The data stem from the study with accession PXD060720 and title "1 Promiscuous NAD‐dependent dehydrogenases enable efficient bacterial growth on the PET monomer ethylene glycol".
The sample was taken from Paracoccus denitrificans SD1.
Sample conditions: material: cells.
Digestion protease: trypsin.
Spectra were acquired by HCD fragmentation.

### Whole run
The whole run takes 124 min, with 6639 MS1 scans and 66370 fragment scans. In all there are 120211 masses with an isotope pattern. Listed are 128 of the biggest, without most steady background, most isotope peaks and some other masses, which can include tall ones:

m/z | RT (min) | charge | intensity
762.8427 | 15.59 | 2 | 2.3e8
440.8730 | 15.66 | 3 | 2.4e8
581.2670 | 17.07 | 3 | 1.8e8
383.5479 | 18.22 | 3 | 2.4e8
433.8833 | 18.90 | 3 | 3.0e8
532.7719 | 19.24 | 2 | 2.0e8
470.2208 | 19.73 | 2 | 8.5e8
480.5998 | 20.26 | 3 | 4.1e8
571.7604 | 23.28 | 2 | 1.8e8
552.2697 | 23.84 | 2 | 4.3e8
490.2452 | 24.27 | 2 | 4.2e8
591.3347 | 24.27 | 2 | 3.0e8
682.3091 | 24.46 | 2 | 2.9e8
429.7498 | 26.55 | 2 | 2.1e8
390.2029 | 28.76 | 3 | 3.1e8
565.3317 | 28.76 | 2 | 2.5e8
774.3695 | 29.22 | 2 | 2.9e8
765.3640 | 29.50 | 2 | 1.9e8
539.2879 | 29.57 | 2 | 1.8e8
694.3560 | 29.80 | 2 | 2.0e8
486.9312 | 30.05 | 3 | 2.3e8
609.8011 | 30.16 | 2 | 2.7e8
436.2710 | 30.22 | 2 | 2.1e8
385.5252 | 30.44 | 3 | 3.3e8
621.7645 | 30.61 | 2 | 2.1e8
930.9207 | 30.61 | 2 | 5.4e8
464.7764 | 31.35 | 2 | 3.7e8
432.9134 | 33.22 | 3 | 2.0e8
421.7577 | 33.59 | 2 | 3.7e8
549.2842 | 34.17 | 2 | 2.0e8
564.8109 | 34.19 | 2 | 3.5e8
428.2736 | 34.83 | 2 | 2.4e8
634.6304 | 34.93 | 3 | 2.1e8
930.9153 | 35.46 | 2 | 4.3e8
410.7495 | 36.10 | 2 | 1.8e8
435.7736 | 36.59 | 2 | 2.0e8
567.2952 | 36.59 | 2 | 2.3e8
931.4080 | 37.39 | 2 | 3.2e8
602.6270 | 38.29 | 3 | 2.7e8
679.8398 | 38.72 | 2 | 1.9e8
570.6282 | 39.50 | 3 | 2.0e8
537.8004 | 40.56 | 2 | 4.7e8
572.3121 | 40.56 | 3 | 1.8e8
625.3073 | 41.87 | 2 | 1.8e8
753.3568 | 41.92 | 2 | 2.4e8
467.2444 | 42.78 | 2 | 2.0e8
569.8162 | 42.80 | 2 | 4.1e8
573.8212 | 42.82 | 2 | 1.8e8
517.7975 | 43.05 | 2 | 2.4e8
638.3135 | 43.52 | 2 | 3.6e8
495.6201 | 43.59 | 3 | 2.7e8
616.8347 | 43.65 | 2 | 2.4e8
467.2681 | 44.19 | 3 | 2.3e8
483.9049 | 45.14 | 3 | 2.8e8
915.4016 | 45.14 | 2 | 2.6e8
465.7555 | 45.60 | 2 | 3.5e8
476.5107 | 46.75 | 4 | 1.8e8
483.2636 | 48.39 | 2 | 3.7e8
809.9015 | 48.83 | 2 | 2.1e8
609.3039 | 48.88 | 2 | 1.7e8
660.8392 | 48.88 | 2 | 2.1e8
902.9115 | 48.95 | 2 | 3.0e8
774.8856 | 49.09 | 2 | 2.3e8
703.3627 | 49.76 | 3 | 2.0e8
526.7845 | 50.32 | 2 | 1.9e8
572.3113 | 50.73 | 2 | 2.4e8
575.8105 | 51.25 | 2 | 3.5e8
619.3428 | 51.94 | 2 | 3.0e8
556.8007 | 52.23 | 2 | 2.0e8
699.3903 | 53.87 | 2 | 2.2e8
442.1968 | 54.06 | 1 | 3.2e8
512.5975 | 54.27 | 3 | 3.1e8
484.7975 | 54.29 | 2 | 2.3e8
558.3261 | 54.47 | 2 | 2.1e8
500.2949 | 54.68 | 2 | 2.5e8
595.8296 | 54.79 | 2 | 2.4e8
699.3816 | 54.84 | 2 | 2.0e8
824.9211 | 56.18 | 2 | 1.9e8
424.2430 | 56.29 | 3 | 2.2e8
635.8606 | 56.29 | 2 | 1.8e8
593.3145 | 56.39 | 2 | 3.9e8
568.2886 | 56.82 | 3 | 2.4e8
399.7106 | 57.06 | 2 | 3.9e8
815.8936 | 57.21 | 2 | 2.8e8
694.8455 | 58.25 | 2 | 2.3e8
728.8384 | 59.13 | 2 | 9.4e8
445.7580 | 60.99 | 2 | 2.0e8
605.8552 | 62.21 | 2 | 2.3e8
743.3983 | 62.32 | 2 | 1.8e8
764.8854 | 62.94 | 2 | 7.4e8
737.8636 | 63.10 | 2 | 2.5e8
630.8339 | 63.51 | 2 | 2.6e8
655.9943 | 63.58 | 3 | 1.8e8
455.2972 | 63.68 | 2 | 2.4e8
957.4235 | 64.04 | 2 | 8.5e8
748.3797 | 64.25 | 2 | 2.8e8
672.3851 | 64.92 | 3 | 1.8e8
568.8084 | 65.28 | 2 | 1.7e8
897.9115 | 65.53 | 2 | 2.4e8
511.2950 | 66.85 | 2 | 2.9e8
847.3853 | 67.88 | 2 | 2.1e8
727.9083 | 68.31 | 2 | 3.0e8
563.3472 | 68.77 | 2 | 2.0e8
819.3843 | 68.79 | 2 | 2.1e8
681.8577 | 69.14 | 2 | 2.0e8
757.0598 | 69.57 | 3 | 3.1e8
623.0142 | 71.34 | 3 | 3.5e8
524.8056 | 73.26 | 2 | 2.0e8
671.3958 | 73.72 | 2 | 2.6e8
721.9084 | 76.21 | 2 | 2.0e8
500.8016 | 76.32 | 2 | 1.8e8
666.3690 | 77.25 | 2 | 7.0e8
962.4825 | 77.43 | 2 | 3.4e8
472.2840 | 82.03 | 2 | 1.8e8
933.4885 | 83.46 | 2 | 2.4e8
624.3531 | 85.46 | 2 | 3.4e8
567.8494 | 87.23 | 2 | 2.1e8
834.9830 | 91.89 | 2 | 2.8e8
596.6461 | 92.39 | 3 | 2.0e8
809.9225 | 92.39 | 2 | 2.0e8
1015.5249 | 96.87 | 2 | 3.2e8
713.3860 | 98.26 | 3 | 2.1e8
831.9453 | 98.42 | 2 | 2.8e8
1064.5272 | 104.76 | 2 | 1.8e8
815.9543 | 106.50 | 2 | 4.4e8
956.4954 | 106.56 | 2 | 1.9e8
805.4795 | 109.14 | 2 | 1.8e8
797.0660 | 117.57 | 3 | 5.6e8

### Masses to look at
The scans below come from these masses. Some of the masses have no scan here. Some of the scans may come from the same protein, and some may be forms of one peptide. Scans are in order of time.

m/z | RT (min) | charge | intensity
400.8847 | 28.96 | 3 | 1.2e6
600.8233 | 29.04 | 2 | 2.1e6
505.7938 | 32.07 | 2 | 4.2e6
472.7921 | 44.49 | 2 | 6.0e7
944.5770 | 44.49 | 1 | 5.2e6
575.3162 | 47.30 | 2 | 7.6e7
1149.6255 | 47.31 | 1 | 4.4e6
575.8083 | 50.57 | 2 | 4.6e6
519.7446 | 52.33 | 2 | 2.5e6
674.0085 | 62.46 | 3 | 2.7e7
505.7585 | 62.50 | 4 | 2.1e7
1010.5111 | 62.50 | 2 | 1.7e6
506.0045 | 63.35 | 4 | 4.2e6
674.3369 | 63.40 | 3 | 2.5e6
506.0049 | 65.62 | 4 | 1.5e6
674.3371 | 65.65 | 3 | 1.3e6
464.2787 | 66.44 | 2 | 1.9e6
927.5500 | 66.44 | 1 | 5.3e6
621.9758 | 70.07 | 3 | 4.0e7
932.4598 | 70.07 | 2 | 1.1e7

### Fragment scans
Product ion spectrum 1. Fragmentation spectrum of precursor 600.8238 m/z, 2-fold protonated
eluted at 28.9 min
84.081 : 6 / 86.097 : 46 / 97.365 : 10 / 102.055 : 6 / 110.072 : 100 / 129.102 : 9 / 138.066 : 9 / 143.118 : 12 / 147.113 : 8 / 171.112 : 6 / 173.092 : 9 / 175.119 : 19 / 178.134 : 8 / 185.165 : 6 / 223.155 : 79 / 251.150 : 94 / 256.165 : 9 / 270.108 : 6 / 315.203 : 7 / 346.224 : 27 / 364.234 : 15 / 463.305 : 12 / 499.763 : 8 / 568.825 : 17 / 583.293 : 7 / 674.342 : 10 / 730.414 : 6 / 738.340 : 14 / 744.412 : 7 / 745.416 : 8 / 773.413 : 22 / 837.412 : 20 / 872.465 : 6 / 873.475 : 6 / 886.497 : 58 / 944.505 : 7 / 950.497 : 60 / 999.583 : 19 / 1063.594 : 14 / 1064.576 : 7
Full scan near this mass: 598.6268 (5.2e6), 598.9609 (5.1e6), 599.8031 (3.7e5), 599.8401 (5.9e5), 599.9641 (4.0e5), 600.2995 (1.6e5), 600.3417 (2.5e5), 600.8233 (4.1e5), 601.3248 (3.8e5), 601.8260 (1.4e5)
Call: HLLVVM[Oxidation]TSER
Assignment confidence: 99%
Protein: ATP synthase gamma chain (atpG, A1B8N9)
Peaks accounted for: imm L/I = 86.097, imm E = 102.055, imm H = 110.072, y1 = 175.119, a2 = 223.155, b2 = 251.150, b3-H2O = 346.224, b3 = 364.234, b4 = 463.305, precursor-CH4SO++ = 568.825, y6-CH4SO = 674.342, y6 = 738.340, y7-CH4SO = 773.413, y7 = 837.412, y8-CH4SO = 886.497, y8 = 950.497, y9-CH4SO = 999.583

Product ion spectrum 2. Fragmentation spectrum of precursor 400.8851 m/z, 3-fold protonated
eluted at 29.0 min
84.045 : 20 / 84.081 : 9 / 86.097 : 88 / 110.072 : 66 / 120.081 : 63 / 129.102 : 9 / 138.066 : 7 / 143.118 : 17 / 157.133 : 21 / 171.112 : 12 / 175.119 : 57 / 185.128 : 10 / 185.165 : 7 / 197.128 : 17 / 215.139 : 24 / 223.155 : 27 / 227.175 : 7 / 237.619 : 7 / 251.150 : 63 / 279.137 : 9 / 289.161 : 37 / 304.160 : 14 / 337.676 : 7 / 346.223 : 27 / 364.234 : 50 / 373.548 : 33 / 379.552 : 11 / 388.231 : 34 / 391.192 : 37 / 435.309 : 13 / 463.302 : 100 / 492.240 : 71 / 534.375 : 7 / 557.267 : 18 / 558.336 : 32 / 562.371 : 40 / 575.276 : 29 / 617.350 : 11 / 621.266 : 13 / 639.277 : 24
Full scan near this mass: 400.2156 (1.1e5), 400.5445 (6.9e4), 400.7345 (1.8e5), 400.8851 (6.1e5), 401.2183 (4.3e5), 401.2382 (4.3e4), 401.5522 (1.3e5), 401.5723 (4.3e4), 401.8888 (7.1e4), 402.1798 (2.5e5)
Same neutral mass as scan 1, at another charge and at about the same time. Shared peaks include that scan's b2, b3, b4 and y1.
Call: HLLVVM[Oxidation]TSER
Assignment confidence: 99%
Protein: ATP synthase gamma chain (atpG, A1B8N9)
Peaks accounted for: imm E-H2O = 84.045, imm L/I = 86.097, imm H = 110.072, y1 = 175.119, a2 = 223.155, int LL = 227.175, y4-H2O++ = 237.619, b2 = 251.150, y2 = 304.160, b3-H2O = 346.223, b3 = 364.234, precursor-CH4SO+++ = 379.552, y3 = 391.192, a4 = 435.309, b4 = 463.302, y4 = 492.240, a5 = 534.375, b5 = 562.371, y5-CH4SO = 575.276, y5-H2O = 621.266, y5 = 639.277

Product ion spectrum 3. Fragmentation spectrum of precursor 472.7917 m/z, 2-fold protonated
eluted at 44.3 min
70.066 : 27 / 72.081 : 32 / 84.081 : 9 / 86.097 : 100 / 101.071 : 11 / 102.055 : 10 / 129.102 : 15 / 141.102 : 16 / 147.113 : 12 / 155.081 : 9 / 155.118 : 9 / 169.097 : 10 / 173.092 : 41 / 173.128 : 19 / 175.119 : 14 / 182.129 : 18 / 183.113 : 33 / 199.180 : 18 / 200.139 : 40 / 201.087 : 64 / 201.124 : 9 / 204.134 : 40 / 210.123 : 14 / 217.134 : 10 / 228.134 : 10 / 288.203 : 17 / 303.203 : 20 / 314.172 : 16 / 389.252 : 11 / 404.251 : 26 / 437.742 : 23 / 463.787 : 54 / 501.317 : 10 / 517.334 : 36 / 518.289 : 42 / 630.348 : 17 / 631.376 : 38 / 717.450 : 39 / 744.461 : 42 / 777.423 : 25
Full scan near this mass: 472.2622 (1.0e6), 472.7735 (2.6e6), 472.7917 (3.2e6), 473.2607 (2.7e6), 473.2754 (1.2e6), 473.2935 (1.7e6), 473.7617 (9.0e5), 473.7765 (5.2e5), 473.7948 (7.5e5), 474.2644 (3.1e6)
Call: QVSILTVGK
Assignment confidence: 99%
Protein: ATP synthase gamma chain (atpG, A1B8N9)
Peaks accounted for: imm V = 72.081, imm K-NH3 = 84.081, imm L/I = 86.097, a1 = 101.071, y1-H2O = 129.102, y1 = 147.113, int SI-CO = 173.128, int SI-H2O = 183.113, a2 = 200.139, int SI = 201.124, y2 = 204.134, b2-H2O = 210.123, b2 = 228.134, y3 = 303.203, y4 = 404.251, precursor-H2O++ = 463.787, y5 = 517.334, y7 = 717.450

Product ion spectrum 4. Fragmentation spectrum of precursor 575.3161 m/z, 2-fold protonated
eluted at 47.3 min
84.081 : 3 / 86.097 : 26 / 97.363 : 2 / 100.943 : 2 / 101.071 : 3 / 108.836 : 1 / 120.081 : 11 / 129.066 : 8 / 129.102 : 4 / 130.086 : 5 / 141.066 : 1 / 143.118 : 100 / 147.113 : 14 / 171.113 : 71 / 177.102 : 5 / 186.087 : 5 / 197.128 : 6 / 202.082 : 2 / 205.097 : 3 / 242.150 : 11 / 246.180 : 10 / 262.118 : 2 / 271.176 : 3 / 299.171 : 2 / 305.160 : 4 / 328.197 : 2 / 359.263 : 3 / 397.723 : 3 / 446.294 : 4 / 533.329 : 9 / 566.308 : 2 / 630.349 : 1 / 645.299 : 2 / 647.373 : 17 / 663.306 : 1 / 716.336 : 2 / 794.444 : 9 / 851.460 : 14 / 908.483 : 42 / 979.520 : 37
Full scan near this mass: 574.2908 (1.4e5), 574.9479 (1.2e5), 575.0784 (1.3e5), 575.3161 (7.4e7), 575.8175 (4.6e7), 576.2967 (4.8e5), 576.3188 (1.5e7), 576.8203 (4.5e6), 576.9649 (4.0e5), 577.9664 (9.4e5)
Call: GLAGGFNSSIVK
Assignment confidence: 99%
Protein: ATP synthase gamma chain (atpG, A1B8N9)
Peaks accounted for: imm K-NH3 = 84.081, imm L/I = 86.097, int AG-CO = 101.071, imm F = 120.081, int AG = 129.066, y1-H2O = 129.102, y1-NH3 = 130.086, a2 = 143.118, y1 = 147.113, b2 = 171.113, int GF-CO = 177.102, int AGG = 186.087, int NS = 202.082, int GF = 205.097, b3 = 242.150, y2 = 246.180, int FN = 262.118, a4 = 271.176, b4 = 299.171, y3 = 359.263, y7++ = 397.723, y4 = 446.294, y5 = 533.329, precursor-H2O++ = 566.308, y6-NH3 = 630.349, y6 = 647.373, y7 = 794.444, y8 = 851.460, y9 = 908.483, y10 = 979.520

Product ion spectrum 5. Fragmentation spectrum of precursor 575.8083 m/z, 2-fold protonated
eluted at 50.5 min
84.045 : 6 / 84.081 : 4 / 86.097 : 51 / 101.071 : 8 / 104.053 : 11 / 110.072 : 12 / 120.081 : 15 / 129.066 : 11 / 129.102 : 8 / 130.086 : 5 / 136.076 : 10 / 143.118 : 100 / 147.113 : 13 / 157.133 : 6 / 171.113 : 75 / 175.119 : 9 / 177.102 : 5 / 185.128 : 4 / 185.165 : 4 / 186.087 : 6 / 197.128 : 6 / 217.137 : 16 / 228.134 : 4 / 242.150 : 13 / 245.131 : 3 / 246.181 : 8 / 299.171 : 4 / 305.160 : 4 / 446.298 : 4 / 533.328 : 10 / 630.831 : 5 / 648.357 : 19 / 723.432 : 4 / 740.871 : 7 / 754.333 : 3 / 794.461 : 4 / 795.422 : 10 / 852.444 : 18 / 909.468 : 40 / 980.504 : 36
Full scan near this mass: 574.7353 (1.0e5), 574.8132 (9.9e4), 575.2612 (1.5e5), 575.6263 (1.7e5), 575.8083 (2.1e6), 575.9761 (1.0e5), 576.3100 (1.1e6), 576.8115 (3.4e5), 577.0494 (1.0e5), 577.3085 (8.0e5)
Relative to scan 4, the neutral mass is about 0.98 Da heavier. Shared peaks include scan 4's b2, b3, b4, y1, y2, y4 and y5. Moved by the same mass: scan 4's y6 to 648.357, y7 to 795.422, y8 to 852.444, y9 to 909.468, y10 to 980.504.
Call: GLAGGFN[Deamidated]SSIVK
Assignment confidence: 99%
Protein: ATP synthase gamma chain (atpG, A1B8N9)
Peaks accounted for: imm K-NH3 = 84.081, imm L/I = 86.097, int AG-CO = 101.071, imm F = 120.081, int AG = 129.066, y1-H2O = 129.102, y1-NH3 = 130.086, a2 = 143.118, y1 = 147.113, int LA-CO = 157.133, b2 = 171.113, int LA = 185.128, int AGG = 186.087, b3 = 242.150, y2 = 246.181, b4 = 299.171, y4 = 446.298, y5 = 533.328, y6 = 648.357, y7 = 795.422, y8 = 852.444, y9 = 909.468, y10 = 980.504

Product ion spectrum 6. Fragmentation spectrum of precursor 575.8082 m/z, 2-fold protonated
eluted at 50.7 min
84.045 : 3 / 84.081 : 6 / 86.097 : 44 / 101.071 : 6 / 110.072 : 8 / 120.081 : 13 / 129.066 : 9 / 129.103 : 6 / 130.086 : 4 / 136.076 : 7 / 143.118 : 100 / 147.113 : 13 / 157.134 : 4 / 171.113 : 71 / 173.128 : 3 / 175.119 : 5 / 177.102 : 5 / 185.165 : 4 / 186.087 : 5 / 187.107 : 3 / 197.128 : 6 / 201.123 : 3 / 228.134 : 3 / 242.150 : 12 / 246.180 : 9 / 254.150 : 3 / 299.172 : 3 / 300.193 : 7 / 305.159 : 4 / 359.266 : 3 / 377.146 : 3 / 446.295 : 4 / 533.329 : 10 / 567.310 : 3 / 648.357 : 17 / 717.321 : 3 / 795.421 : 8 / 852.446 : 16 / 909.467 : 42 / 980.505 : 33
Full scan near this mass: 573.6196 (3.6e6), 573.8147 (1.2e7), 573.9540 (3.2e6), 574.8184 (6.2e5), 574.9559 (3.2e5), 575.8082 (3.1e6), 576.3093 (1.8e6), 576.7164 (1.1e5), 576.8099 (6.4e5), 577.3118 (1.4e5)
Same precursor as scan 5 and at about the same time. Recurring here: scan 5's y2, y4, y5, y6, y7, y8, y9 and y10.
Call: GLAGGFN[Deamidated]SSIVK
Assignment confidence: 99%
Protein: ATP synthase gamma chain (atpG, A1B8N9)
Peaks accounted for: imm K-NH3 = 84.081, imm L/I = 86.097, int AG-CO = 101.071, imm F = 120.081, int AG = 129.066, y1-H2O = 129.103, y1-NH3 = 130.086, a2 = 143.118, y1 = 147.113, b2 = 171.113, int SI-CO = 173.128, int AGG = 186.087, int SI = 201.123, b3 = 242.150, y2 = 246.180, b4 = 299.172, int SIV = 300.193, y3 = 359.266, int GGFN[Deamidated] = 377.146, y4 = 446.295, y5 = 533.329, y6 = 648.357, y7 = 795.421, y8 = 852.446, y9 = 909.467, y10 = 980.505

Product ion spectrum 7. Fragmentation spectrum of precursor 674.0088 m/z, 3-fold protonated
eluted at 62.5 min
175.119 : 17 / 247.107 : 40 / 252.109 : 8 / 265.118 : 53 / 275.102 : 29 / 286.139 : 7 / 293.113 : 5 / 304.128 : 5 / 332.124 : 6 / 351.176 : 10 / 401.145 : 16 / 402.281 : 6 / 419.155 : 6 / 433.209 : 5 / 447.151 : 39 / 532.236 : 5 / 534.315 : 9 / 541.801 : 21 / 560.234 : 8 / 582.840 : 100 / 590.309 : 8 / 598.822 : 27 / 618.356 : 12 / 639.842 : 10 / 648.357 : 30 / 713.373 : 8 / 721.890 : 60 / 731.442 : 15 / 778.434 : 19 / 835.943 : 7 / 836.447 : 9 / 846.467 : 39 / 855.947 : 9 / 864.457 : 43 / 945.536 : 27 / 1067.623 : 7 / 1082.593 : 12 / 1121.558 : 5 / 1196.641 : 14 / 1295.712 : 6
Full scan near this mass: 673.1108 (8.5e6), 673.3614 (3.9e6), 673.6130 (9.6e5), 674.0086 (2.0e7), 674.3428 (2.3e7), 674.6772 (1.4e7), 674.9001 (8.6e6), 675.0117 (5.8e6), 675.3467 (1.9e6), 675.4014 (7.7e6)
Call: EYGDLFVNHVDLSEVKR
Assignment confidence: 99%
Protein: ATP synthase gamma chain (atpG, A1B8N9)
Peaks accounted for: y1 = 175.119, int NH = 252.109, a2 = 265.118, b2-H2O = 275.102, int GDL = 286.139, b2 = 293.113, b3-H2O = 332.124, int VNH = 351.176, y3 = 402.281, int GDLF = 433.209, b4-H2O = 447.151, y9++ = 541.801, b5-H2O = 560.234, y10-NH3++ = 590.309, y10++ = 598.822, y5 = 618.356, y11-NH3++ = 639.842, y11++ = 648.357, y12-NH3++ = 713.373, y12++ = 721.890, y6 = 731.442, y13++ = 778.434, y14++ = 835.943, y14++ M+1 = 836.447, y7 = 846.467, y15-NH3++ = 855.947, y15++ = 864.457, y8 = 945.536, y9 = 1082.593, y10 = 1196.641, y11 = 1295.712

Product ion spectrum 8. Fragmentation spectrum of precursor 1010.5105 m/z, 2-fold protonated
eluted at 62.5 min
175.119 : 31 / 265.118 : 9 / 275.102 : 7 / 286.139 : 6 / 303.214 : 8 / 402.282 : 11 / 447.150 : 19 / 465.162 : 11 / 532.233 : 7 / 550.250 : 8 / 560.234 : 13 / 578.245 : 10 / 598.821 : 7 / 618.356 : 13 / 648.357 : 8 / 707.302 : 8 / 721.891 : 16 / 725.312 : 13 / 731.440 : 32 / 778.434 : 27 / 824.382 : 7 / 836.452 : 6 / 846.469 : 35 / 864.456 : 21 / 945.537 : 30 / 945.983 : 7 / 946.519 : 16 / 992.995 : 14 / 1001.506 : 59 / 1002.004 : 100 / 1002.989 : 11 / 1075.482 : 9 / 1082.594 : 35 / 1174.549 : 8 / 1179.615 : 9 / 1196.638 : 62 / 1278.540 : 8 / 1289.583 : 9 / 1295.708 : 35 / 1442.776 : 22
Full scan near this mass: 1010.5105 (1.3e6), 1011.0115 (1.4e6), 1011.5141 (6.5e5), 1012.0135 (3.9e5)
The same neutral mass as scan 7, at another charge and at about the same time. Shared peaks include that scan's y9, y10, y10++, y11, y11++, y12++, y13++ and y15++.
Call: EYGDLFVNHVDLSEVKR
Assignment confidence: 99%
Protein: ATP synthase gamma chain (atpG, A1B8N9)
Peaks accounted for: y1 = 175.119, a2 = 265.118, b2-H2O = 275.102, int GDL = 286.139, y2 = 303.214, y3 = 402.282, b4-H2O = 447.150, b4 = 465.162, a5 = 550.250, b5-H2O = 560.234, b5 = 578.245, y10++ = 598.821, y5 = 618.356, y11++ = 648.357, b6-H2O = 707.302, y12++ = 721.891, b6 = 725.312, y6 = 731.440, y13++ = 778.434, b7 = 824.382, y7 = 846.469, y15++ = 864.456, y8 = 945.537, y16++ = 945.983, precursor-H2O++ = 1001.506, precursor-NH3++ = 1002.004, b9 = 1075.482, y9 = 1082.594, b10 = 1174.549, y10-NH3 = 1179.615, y10 = 1196.638, b11 = 1289.583, y11 = 1295.708, y12 = 1442.776

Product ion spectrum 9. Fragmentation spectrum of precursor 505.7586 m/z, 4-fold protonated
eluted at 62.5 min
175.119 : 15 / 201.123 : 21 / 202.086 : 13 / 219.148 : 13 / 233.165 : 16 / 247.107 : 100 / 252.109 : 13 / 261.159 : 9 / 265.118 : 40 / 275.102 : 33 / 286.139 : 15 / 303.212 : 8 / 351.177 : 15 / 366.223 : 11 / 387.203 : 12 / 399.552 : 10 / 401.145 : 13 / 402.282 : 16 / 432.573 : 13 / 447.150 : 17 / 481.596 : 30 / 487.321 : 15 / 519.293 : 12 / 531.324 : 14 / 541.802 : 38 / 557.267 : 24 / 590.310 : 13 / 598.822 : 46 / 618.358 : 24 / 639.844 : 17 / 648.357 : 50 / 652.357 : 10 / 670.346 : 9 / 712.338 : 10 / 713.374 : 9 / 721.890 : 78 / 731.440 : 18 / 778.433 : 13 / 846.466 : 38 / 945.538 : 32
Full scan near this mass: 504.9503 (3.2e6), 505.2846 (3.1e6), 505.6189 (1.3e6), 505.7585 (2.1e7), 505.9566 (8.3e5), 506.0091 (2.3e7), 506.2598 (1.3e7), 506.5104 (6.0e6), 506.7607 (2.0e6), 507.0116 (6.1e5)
The same neutral mass as scan 7, in a different charge state and at about the same time. Shared peaks include that scan's y6, y7, y8, y9++, y10++, y11++, y12++ and y13++.
Call: EYGDLFVNHVDLSEVKR
Assignment confidence: 99%
Protein: ATP synthase gamma chain (atpG, A1B8N9)
Peaks accounted for: y1 = 175.119, int LS = 201.123, int LF-CO = 233.165, int NH = 252.109, int LF = 261.159, a2 = 265.118, b2-H2O = 275.102, int GDL = 286.139, y2 = 303.212, int VNH = 351.177, y6++ = 366.223, y10+++ = 399.552, y3 = 402.282, y11+++ = 432.573, b4-H2O = 447.150, y12+++ = 481.596, y13+++ = 519.293, y4 = 531.324, y9++ = 541.802, y10-NH3++ = 590.310, y10++ = 598.822, y5 = 618.358, y11-NH3++ = 639.844, y11++ = 648.357, y12-NH3++ = 713.374, y12++ = 721.890, y6 = 731.440, y13++ = 778.433, y7 = 846.466, y8 = 945.538

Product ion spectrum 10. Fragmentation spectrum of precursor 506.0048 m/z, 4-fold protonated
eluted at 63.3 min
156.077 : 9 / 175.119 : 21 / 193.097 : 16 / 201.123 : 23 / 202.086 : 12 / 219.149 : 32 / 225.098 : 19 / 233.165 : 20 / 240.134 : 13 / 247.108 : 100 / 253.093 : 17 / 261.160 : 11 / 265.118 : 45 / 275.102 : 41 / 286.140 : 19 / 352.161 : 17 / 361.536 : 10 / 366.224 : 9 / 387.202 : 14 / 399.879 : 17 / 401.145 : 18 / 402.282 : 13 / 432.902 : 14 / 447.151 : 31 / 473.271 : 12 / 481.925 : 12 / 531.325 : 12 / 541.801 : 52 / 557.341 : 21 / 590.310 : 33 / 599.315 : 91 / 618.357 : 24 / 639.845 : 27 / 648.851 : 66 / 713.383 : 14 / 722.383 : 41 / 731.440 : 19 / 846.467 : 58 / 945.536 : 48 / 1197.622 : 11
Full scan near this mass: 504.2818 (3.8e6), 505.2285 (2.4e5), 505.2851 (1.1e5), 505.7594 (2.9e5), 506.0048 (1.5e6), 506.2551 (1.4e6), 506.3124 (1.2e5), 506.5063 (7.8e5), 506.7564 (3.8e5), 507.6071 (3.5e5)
Relative to scan 8, this peptide measures about 0.98 Da heavier. Shared peaks include that scan's y1, y3, y5, y6, y7 and y8. Moved by the same mass, divided by the ion's charge: scan 8's y10 to 1197.622, y10++ to 599.315, y11++ to 648.851, y12++ to 722.383.
Call: EYGDLFVN[Deamidated]HVDLSEVKR
Assignment confidence: 99%
Protein: ATP synthase gamma chain (atpG, A1B8N9)
Peaks accounted for: y1 = 175.119, int LS = 201.123, int N[Deamidated]H-CO = 225.098, int LF-CO = 233.165, int N[Deamidated]H = 253.093, int LF = 261.160, a2 = 265.118, b2-H2O = 275.102, int GDL = 286.140, int VN[Deamidated]H = 352.161, y9+++ = 361.536, y6++ = 366.224, y10+++ = 399.879, y3 = 402.282, y11+++ = 432.902, b4-H2O = 447.151, y8++ = 473.271, y12+++ = 481.925, y4 = 531.325, y9++ = 541.801, y10-H2O++ = 590.310, y10++ = 599.315, y5 = 618.357, y11-H2O++ = 639.845, y11++ = 648.851, y12-H2O++ = 713.383, y12++ = 722.383, y6 = 731.440, y7 = 846.467, y8 = 945.536, y10 = 1197.622

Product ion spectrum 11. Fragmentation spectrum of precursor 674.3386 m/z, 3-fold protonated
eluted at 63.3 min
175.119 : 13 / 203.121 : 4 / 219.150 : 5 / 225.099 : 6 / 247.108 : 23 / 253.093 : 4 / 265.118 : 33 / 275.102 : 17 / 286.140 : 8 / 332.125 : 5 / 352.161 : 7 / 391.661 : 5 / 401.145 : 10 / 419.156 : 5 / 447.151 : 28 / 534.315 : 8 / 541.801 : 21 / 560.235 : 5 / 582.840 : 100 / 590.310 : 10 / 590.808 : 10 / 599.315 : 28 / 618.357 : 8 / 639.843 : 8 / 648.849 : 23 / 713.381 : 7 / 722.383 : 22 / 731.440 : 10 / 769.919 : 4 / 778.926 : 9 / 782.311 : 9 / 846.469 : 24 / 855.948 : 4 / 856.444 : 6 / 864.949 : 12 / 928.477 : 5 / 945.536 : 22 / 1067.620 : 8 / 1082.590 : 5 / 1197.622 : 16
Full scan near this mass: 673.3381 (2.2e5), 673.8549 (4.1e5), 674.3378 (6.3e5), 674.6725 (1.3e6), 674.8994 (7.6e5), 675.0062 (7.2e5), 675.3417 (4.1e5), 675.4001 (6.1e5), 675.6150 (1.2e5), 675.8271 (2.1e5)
The same neutral mass as scan 10, at another charge and at about the same time. The peaks in common include scan 10's y6, y7, y8, y9++, y10, y10++, y11++ and y12++.
Call: EYGDLFVN[Deamidated]HVDLSEVKR
Assignment confidence: 99%
Protein: ATP synthase gamma chain (atpG, A1B8N9)
Peaks accounted for: y1 = 175.119, int N[Deamidated]H-CO = 225.099, int N[Deamidated]H = 253.093, a2 = 265.118, b2-H2O = 275.102, int GDL = 286.140, b3-H2O = 332.125, int VN[Deamidated]H = 352.161, b4-H2O = 447.151, y9++ = 541.801, b5-H2O = 560.235, y10-H2O++ = 590.310, y10-H2O++ M+1 = 590.808, y10++ = 599.315, y5 = 618.357, y11-H2O++ = 639.843, y11++ = 648.849, y12-H2O++ = 713.381, y12++ = 722.383, y6 = 731.440, y13-H2O++ = 769.919, y13++ = 778.926, y7 = 846.469, y15-H2O++ = 855.948, y15-NH3++ = 856.444, y15++ = 864.949, y8 = 945.536, y9 = 1082.590, y10 = 1197.622

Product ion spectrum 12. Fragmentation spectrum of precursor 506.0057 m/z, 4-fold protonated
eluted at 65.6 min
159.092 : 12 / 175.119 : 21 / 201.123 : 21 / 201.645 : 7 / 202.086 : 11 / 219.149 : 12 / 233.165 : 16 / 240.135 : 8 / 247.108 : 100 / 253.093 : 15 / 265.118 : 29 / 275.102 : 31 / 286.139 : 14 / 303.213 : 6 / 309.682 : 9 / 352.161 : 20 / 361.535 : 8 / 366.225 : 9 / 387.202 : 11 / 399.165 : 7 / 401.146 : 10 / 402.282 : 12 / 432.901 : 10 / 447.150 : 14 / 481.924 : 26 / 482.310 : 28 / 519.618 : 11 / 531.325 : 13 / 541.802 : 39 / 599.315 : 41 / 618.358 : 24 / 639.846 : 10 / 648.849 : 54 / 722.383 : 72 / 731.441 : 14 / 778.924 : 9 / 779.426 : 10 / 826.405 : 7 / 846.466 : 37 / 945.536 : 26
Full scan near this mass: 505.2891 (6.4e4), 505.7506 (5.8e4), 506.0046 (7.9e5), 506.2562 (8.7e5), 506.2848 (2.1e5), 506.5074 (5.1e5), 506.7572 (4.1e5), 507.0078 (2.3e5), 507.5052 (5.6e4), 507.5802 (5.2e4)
Same neutral mass as scan 11, in a different charge state, but 2 min later. Recurring here: scan 11's y6, y7, y8, y9++, y10++, y11++, y12++ and y13++.
Call: EYGDLFVN[Deamidated]HVDLSEVKR
Assignment confidence: 99%
Protein: ATP synthase gamma chain (atpG, A1B8N9)
Peaks accounted for: y1 = 175.119, int LS = 201.123, y3++ = 201.645, int N[Deamidated]H = 253.093, a2 = 265.118, b2-H2O = 275.102, int GDL = 286.139, y2 = 303.213, y5++ = 309.682, int VN[Deamidated]H = 352.161, y9+++ = 361.535, y6++ = 366.225, y3 = 402.282, y11+++ = 432.901, b4-H2O = 447.150, y12+++ = 481.924, y13+++ = 519.618, y4 = 531.325, y9++ = 541.802, y10++ = 599.315, y5 = 618.358, y11-H2O++ = 639.846, y11++ = 648.849, y12++ = 722.383, y6 = 731.441, y13++ = 778.924, y13++ M+1 = 779.426, y7 = 846.466, y8 = 945.536

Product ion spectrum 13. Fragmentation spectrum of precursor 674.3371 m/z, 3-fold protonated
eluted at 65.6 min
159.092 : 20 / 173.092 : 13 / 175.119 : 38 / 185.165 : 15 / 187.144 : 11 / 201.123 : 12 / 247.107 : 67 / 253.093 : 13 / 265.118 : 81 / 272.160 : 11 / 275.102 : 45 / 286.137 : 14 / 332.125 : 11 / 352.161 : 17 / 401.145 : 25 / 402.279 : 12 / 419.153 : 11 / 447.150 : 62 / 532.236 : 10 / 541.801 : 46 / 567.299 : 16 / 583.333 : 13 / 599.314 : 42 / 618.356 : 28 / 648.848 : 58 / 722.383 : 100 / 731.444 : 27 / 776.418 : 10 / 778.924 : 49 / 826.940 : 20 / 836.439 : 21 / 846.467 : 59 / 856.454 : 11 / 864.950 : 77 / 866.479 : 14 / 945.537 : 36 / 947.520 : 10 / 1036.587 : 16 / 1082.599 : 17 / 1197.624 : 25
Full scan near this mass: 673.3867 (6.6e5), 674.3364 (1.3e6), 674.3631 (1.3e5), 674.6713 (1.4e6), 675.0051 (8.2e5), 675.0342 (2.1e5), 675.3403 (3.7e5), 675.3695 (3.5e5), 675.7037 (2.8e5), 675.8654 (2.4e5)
The same neutral mass as scan 10, in a different charge state, but 2 min later. Recurring here: that scan's y6, y7, y8, y9++, y10, y10++, y11++ and y12++.
Call: EYGDLFVN[Deamidated]HVDLSEVKR
Assignment confidence: 99%
Protein: ATP synthase gamma chain (atpG, A1B8N9)
Peaks accounted for: y1 = 175.119, int LS = 201.123, int N[Deamidated]H = 253.093, a2 = 265.118, b2-H2O = 275.102, int GDL = 286.137, b3-H2O = 332.125, int VN[Deamidated]H = 352.161, y3 = 402.279, b4-H2O = 447.150, y9++ = 541.801, y10++ = 599.314, y5 = 618.356, y11++ = 648.848, y12++ = 722.383, y6 = 731.444, y13++ = 778.924, y14++ = 836.439, y7 = 846.467, y15++ = 864.950, y8 = 945.537, y9 = 1082.599, y10 = 1197.624

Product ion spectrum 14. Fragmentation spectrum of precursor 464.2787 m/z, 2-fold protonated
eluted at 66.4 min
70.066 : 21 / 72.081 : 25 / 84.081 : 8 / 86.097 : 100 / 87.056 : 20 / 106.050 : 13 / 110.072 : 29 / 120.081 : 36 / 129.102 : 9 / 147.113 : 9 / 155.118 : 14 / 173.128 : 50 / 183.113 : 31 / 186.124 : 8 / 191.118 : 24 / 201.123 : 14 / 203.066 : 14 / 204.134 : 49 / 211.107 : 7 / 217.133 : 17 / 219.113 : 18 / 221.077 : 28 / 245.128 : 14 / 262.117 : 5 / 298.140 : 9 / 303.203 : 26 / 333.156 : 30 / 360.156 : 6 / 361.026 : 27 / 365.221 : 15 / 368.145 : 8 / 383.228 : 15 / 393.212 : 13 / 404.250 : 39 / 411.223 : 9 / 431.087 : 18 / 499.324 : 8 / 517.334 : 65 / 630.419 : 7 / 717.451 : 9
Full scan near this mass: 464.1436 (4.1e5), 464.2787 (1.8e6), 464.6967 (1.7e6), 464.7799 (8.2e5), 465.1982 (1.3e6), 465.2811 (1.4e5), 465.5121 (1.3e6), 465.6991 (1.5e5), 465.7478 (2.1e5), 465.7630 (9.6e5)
Relative to scan 3, this peptide measures about 17.03 Da lighter. Recurring here: that scan's y1, y2, y3, y4, y5 and y7. Moved by the same mass: scan 3's b2 to 211.107.
Call: [Gln->pyro-Glu]-QVSILTVGK
Assignment confidence: 99%
Protein: ATP synthase gamma chain (atpG, A1B8N9)
Peaks accounted for: imm V = 72.081, imm K-NH3 = 84.081, imm L/I = 86.097, y1-H2O = 129.102, y1 = 147.113, int SI-CO = 173.128, a2 = 183.113, y2-H2O = 186.124, int SI = 201.123, y2 = 204.134, b2 = 211.107, b3 = 298.140, y3 = 303.203, a4 = 383.228, b4-H2O = 393.212, y4 = 404.250, b4 = 411.223, y5-H2O = 499.324, y5 = 517.334, y6 = 630.419, y7 = 717.451

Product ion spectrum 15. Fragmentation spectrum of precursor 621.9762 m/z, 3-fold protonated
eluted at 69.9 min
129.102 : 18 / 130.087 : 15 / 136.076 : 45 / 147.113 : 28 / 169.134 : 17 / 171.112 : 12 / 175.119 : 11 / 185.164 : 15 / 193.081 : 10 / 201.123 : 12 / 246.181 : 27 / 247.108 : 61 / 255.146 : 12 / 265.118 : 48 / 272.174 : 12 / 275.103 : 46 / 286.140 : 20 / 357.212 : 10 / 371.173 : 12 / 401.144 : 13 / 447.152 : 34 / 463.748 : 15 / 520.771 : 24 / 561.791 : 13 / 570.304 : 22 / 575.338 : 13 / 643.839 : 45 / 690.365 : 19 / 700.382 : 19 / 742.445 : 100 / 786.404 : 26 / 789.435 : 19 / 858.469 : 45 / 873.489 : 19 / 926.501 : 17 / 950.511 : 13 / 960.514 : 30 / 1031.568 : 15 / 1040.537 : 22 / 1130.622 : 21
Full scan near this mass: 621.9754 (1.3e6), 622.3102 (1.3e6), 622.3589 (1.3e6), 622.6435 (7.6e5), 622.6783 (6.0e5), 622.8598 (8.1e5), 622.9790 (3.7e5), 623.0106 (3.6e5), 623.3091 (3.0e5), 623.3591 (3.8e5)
Relative to scan 7, this peptide measures about 156.10 Da lighter. Moved by the same mass, divided by the ion's charge: that scan's y3 to 246.181 (y2 here), y6 to 575.338 (y5 here), y7 to 690.365 (y6 here), y8 to 789.435 (y7 here), y9++ to 463.748 (y8++ here).
Call: EYGDLFVNHVDLSEVK
Assignment confidence: 99%
Protein: ATP synthase gamma chain (atpG, A1B8N9)
Peaks accounted for: y1-H2O = 129.102, y1-NH3 = 130.087, imm Y = 136.076, y1 = 147.113, int LS = 201.123, y2 = 246.181, a2 = 265.118, b2-H2O = 275.103, int GDL = 286.140, y3-H2O = 357.212, b4-H2O = 447.152, y8++ = 463.748, y9++ = 520.771, y10-NH3++ = 561.791, y10++ = 570.304, y5 = 575.338, y11++ = 643.839, y6 = 690.365, y12++ = 700.382, y14++ = 786.404, y7 = 789.435, y9 = 1040.537
Further peaks fit a co-eluting peptide: IGLSMPGVTLAGK (2+), giving b2 = 171.112, y8 = 742.445, y9 = 873.489, y10 = 960.514, y12 = 1130.622

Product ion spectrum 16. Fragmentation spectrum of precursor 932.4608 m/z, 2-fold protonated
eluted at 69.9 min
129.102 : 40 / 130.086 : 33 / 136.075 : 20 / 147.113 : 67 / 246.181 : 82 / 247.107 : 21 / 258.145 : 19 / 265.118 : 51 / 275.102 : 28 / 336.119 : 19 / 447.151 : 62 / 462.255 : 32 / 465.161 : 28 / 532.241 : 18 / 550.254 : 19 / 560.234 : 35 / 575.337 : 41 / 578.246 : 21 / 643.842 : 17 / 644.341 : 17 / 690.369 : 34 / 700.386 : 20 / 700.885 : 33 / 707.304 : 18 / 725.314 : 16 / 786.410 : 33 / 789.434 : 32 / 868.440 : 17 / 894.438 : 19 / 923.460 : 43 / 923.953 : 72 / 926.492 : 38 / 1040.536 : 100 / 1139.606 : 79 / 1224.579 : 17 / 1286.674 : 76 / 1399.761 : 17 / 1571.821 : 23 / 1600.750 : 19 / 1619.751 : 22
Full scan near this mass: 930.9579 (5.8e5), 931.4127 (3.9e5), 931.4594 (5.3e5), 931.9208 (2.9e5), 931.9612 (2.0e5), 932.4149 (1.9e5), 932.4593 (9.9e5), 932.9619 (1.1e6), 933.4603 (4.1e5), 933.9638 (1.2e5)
Same neutral mass as scan 15, in a different charge state and at about the same time. Shared peaks include that scan's y2, y5, y6, y7, y9, y11++, y12++ and y14++.
Call: EYGDLFVNHVDLSEVK
Assignment confidence: 99%
Protein: ATP synthase gamma chain (atpG, A1B8N9)
Peaks accounted for: y1-H2O = 129.102, y1-NH3 = 130.086, imm Y = 136.075, y1 = 147.113, y2 = 246.181, a2 = 265.118, b2-H2O = 275.102, int YGD = 336.119, b4-H2O = 447.151, y4 = 462.255, b4 = 465.161, a5 = 550.254, b5-H2O = 560.234, y5 = 575.337, b5 = 578.246, y11++ = 643.842, y11++ M+1 = 644.341, y6 = 690.369, y12++ = 700.386, y12++ M+1 = 700.885, b6-H2O = 707.304, b6 = 725.314, y14++ = 786.410, y7 = 789.434, precursor-H2O++ = 923.460, precursor-NH3++ = 923.953, y8 = 926.492, y9 = 1040.536, y10 = 1139.606, y11 = 1286.674, y12 = 1399.761, y14 = 1571.821

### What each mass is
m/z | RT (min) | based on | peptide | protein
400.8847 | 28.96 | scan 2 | HLLVVM[Oxidation]TSER | atpG
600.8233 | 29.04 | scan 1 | HLLVVM[Oxidation]TSER | atpG
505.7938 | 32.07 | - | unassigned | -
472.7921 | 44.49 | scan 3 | QVSILTVGK | atpG
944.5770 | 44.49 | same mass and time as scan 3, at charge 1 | QVSILTVGK | atpG
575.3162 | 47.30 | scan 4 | GLAGGFNSSIVK | atpG
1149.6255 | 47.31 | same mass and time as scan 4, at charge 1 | GLAGGFNSSIVK | atpG
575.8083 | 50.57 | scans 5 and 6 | GLAGGFN[Deamidated]SSIVK | atpG
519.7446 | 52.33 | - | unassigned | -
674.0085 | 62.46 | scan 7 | EYGDLFVNHVDLSEVKR | atpG
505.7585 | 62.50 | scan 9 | EYGDLFVNHVDLSEVKR | atpG
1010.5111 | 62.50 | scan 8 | EYGDLFVNHVDLSEVKR | atpG
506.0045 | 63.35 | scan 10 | EYGDLFVN[Deamidated]HVDLSEVKR | atpG
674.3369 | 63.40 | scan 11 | EYGDLFVN[Deamidated]HVDLSEVKR | atpG
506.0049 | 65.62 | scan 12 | EYGDLFVN[Deamidated]HVDLSEVKR | atpG
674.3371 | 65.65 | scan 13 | EYGDLFVN[Deamidated]HVDLSEVKR | atpG
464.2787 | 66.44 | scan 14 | [Gln->pyro-Glu]-QVSILTVGK | atpG
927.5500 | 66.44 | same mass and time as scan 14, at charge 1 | [Gln->pyro-Glu]-QVSILTVGK | atpG
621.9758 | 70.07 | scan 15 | EYGDLFVNHVDLSEVK | atpG
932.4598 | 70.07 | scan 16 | EYGDLFVNHVDLSEVK | atpG

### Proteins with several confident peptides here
- Scans 1, 2, 3, 4, 5, 6, 7, 8, 9, 10, 11, 12, 13, 14, 15 and 16: 5 peptides of ATP synthase gamma chain (atpG, A1B8N9). These scans cover residues 79-100, 115-123 and 132-148 of its 290 residues.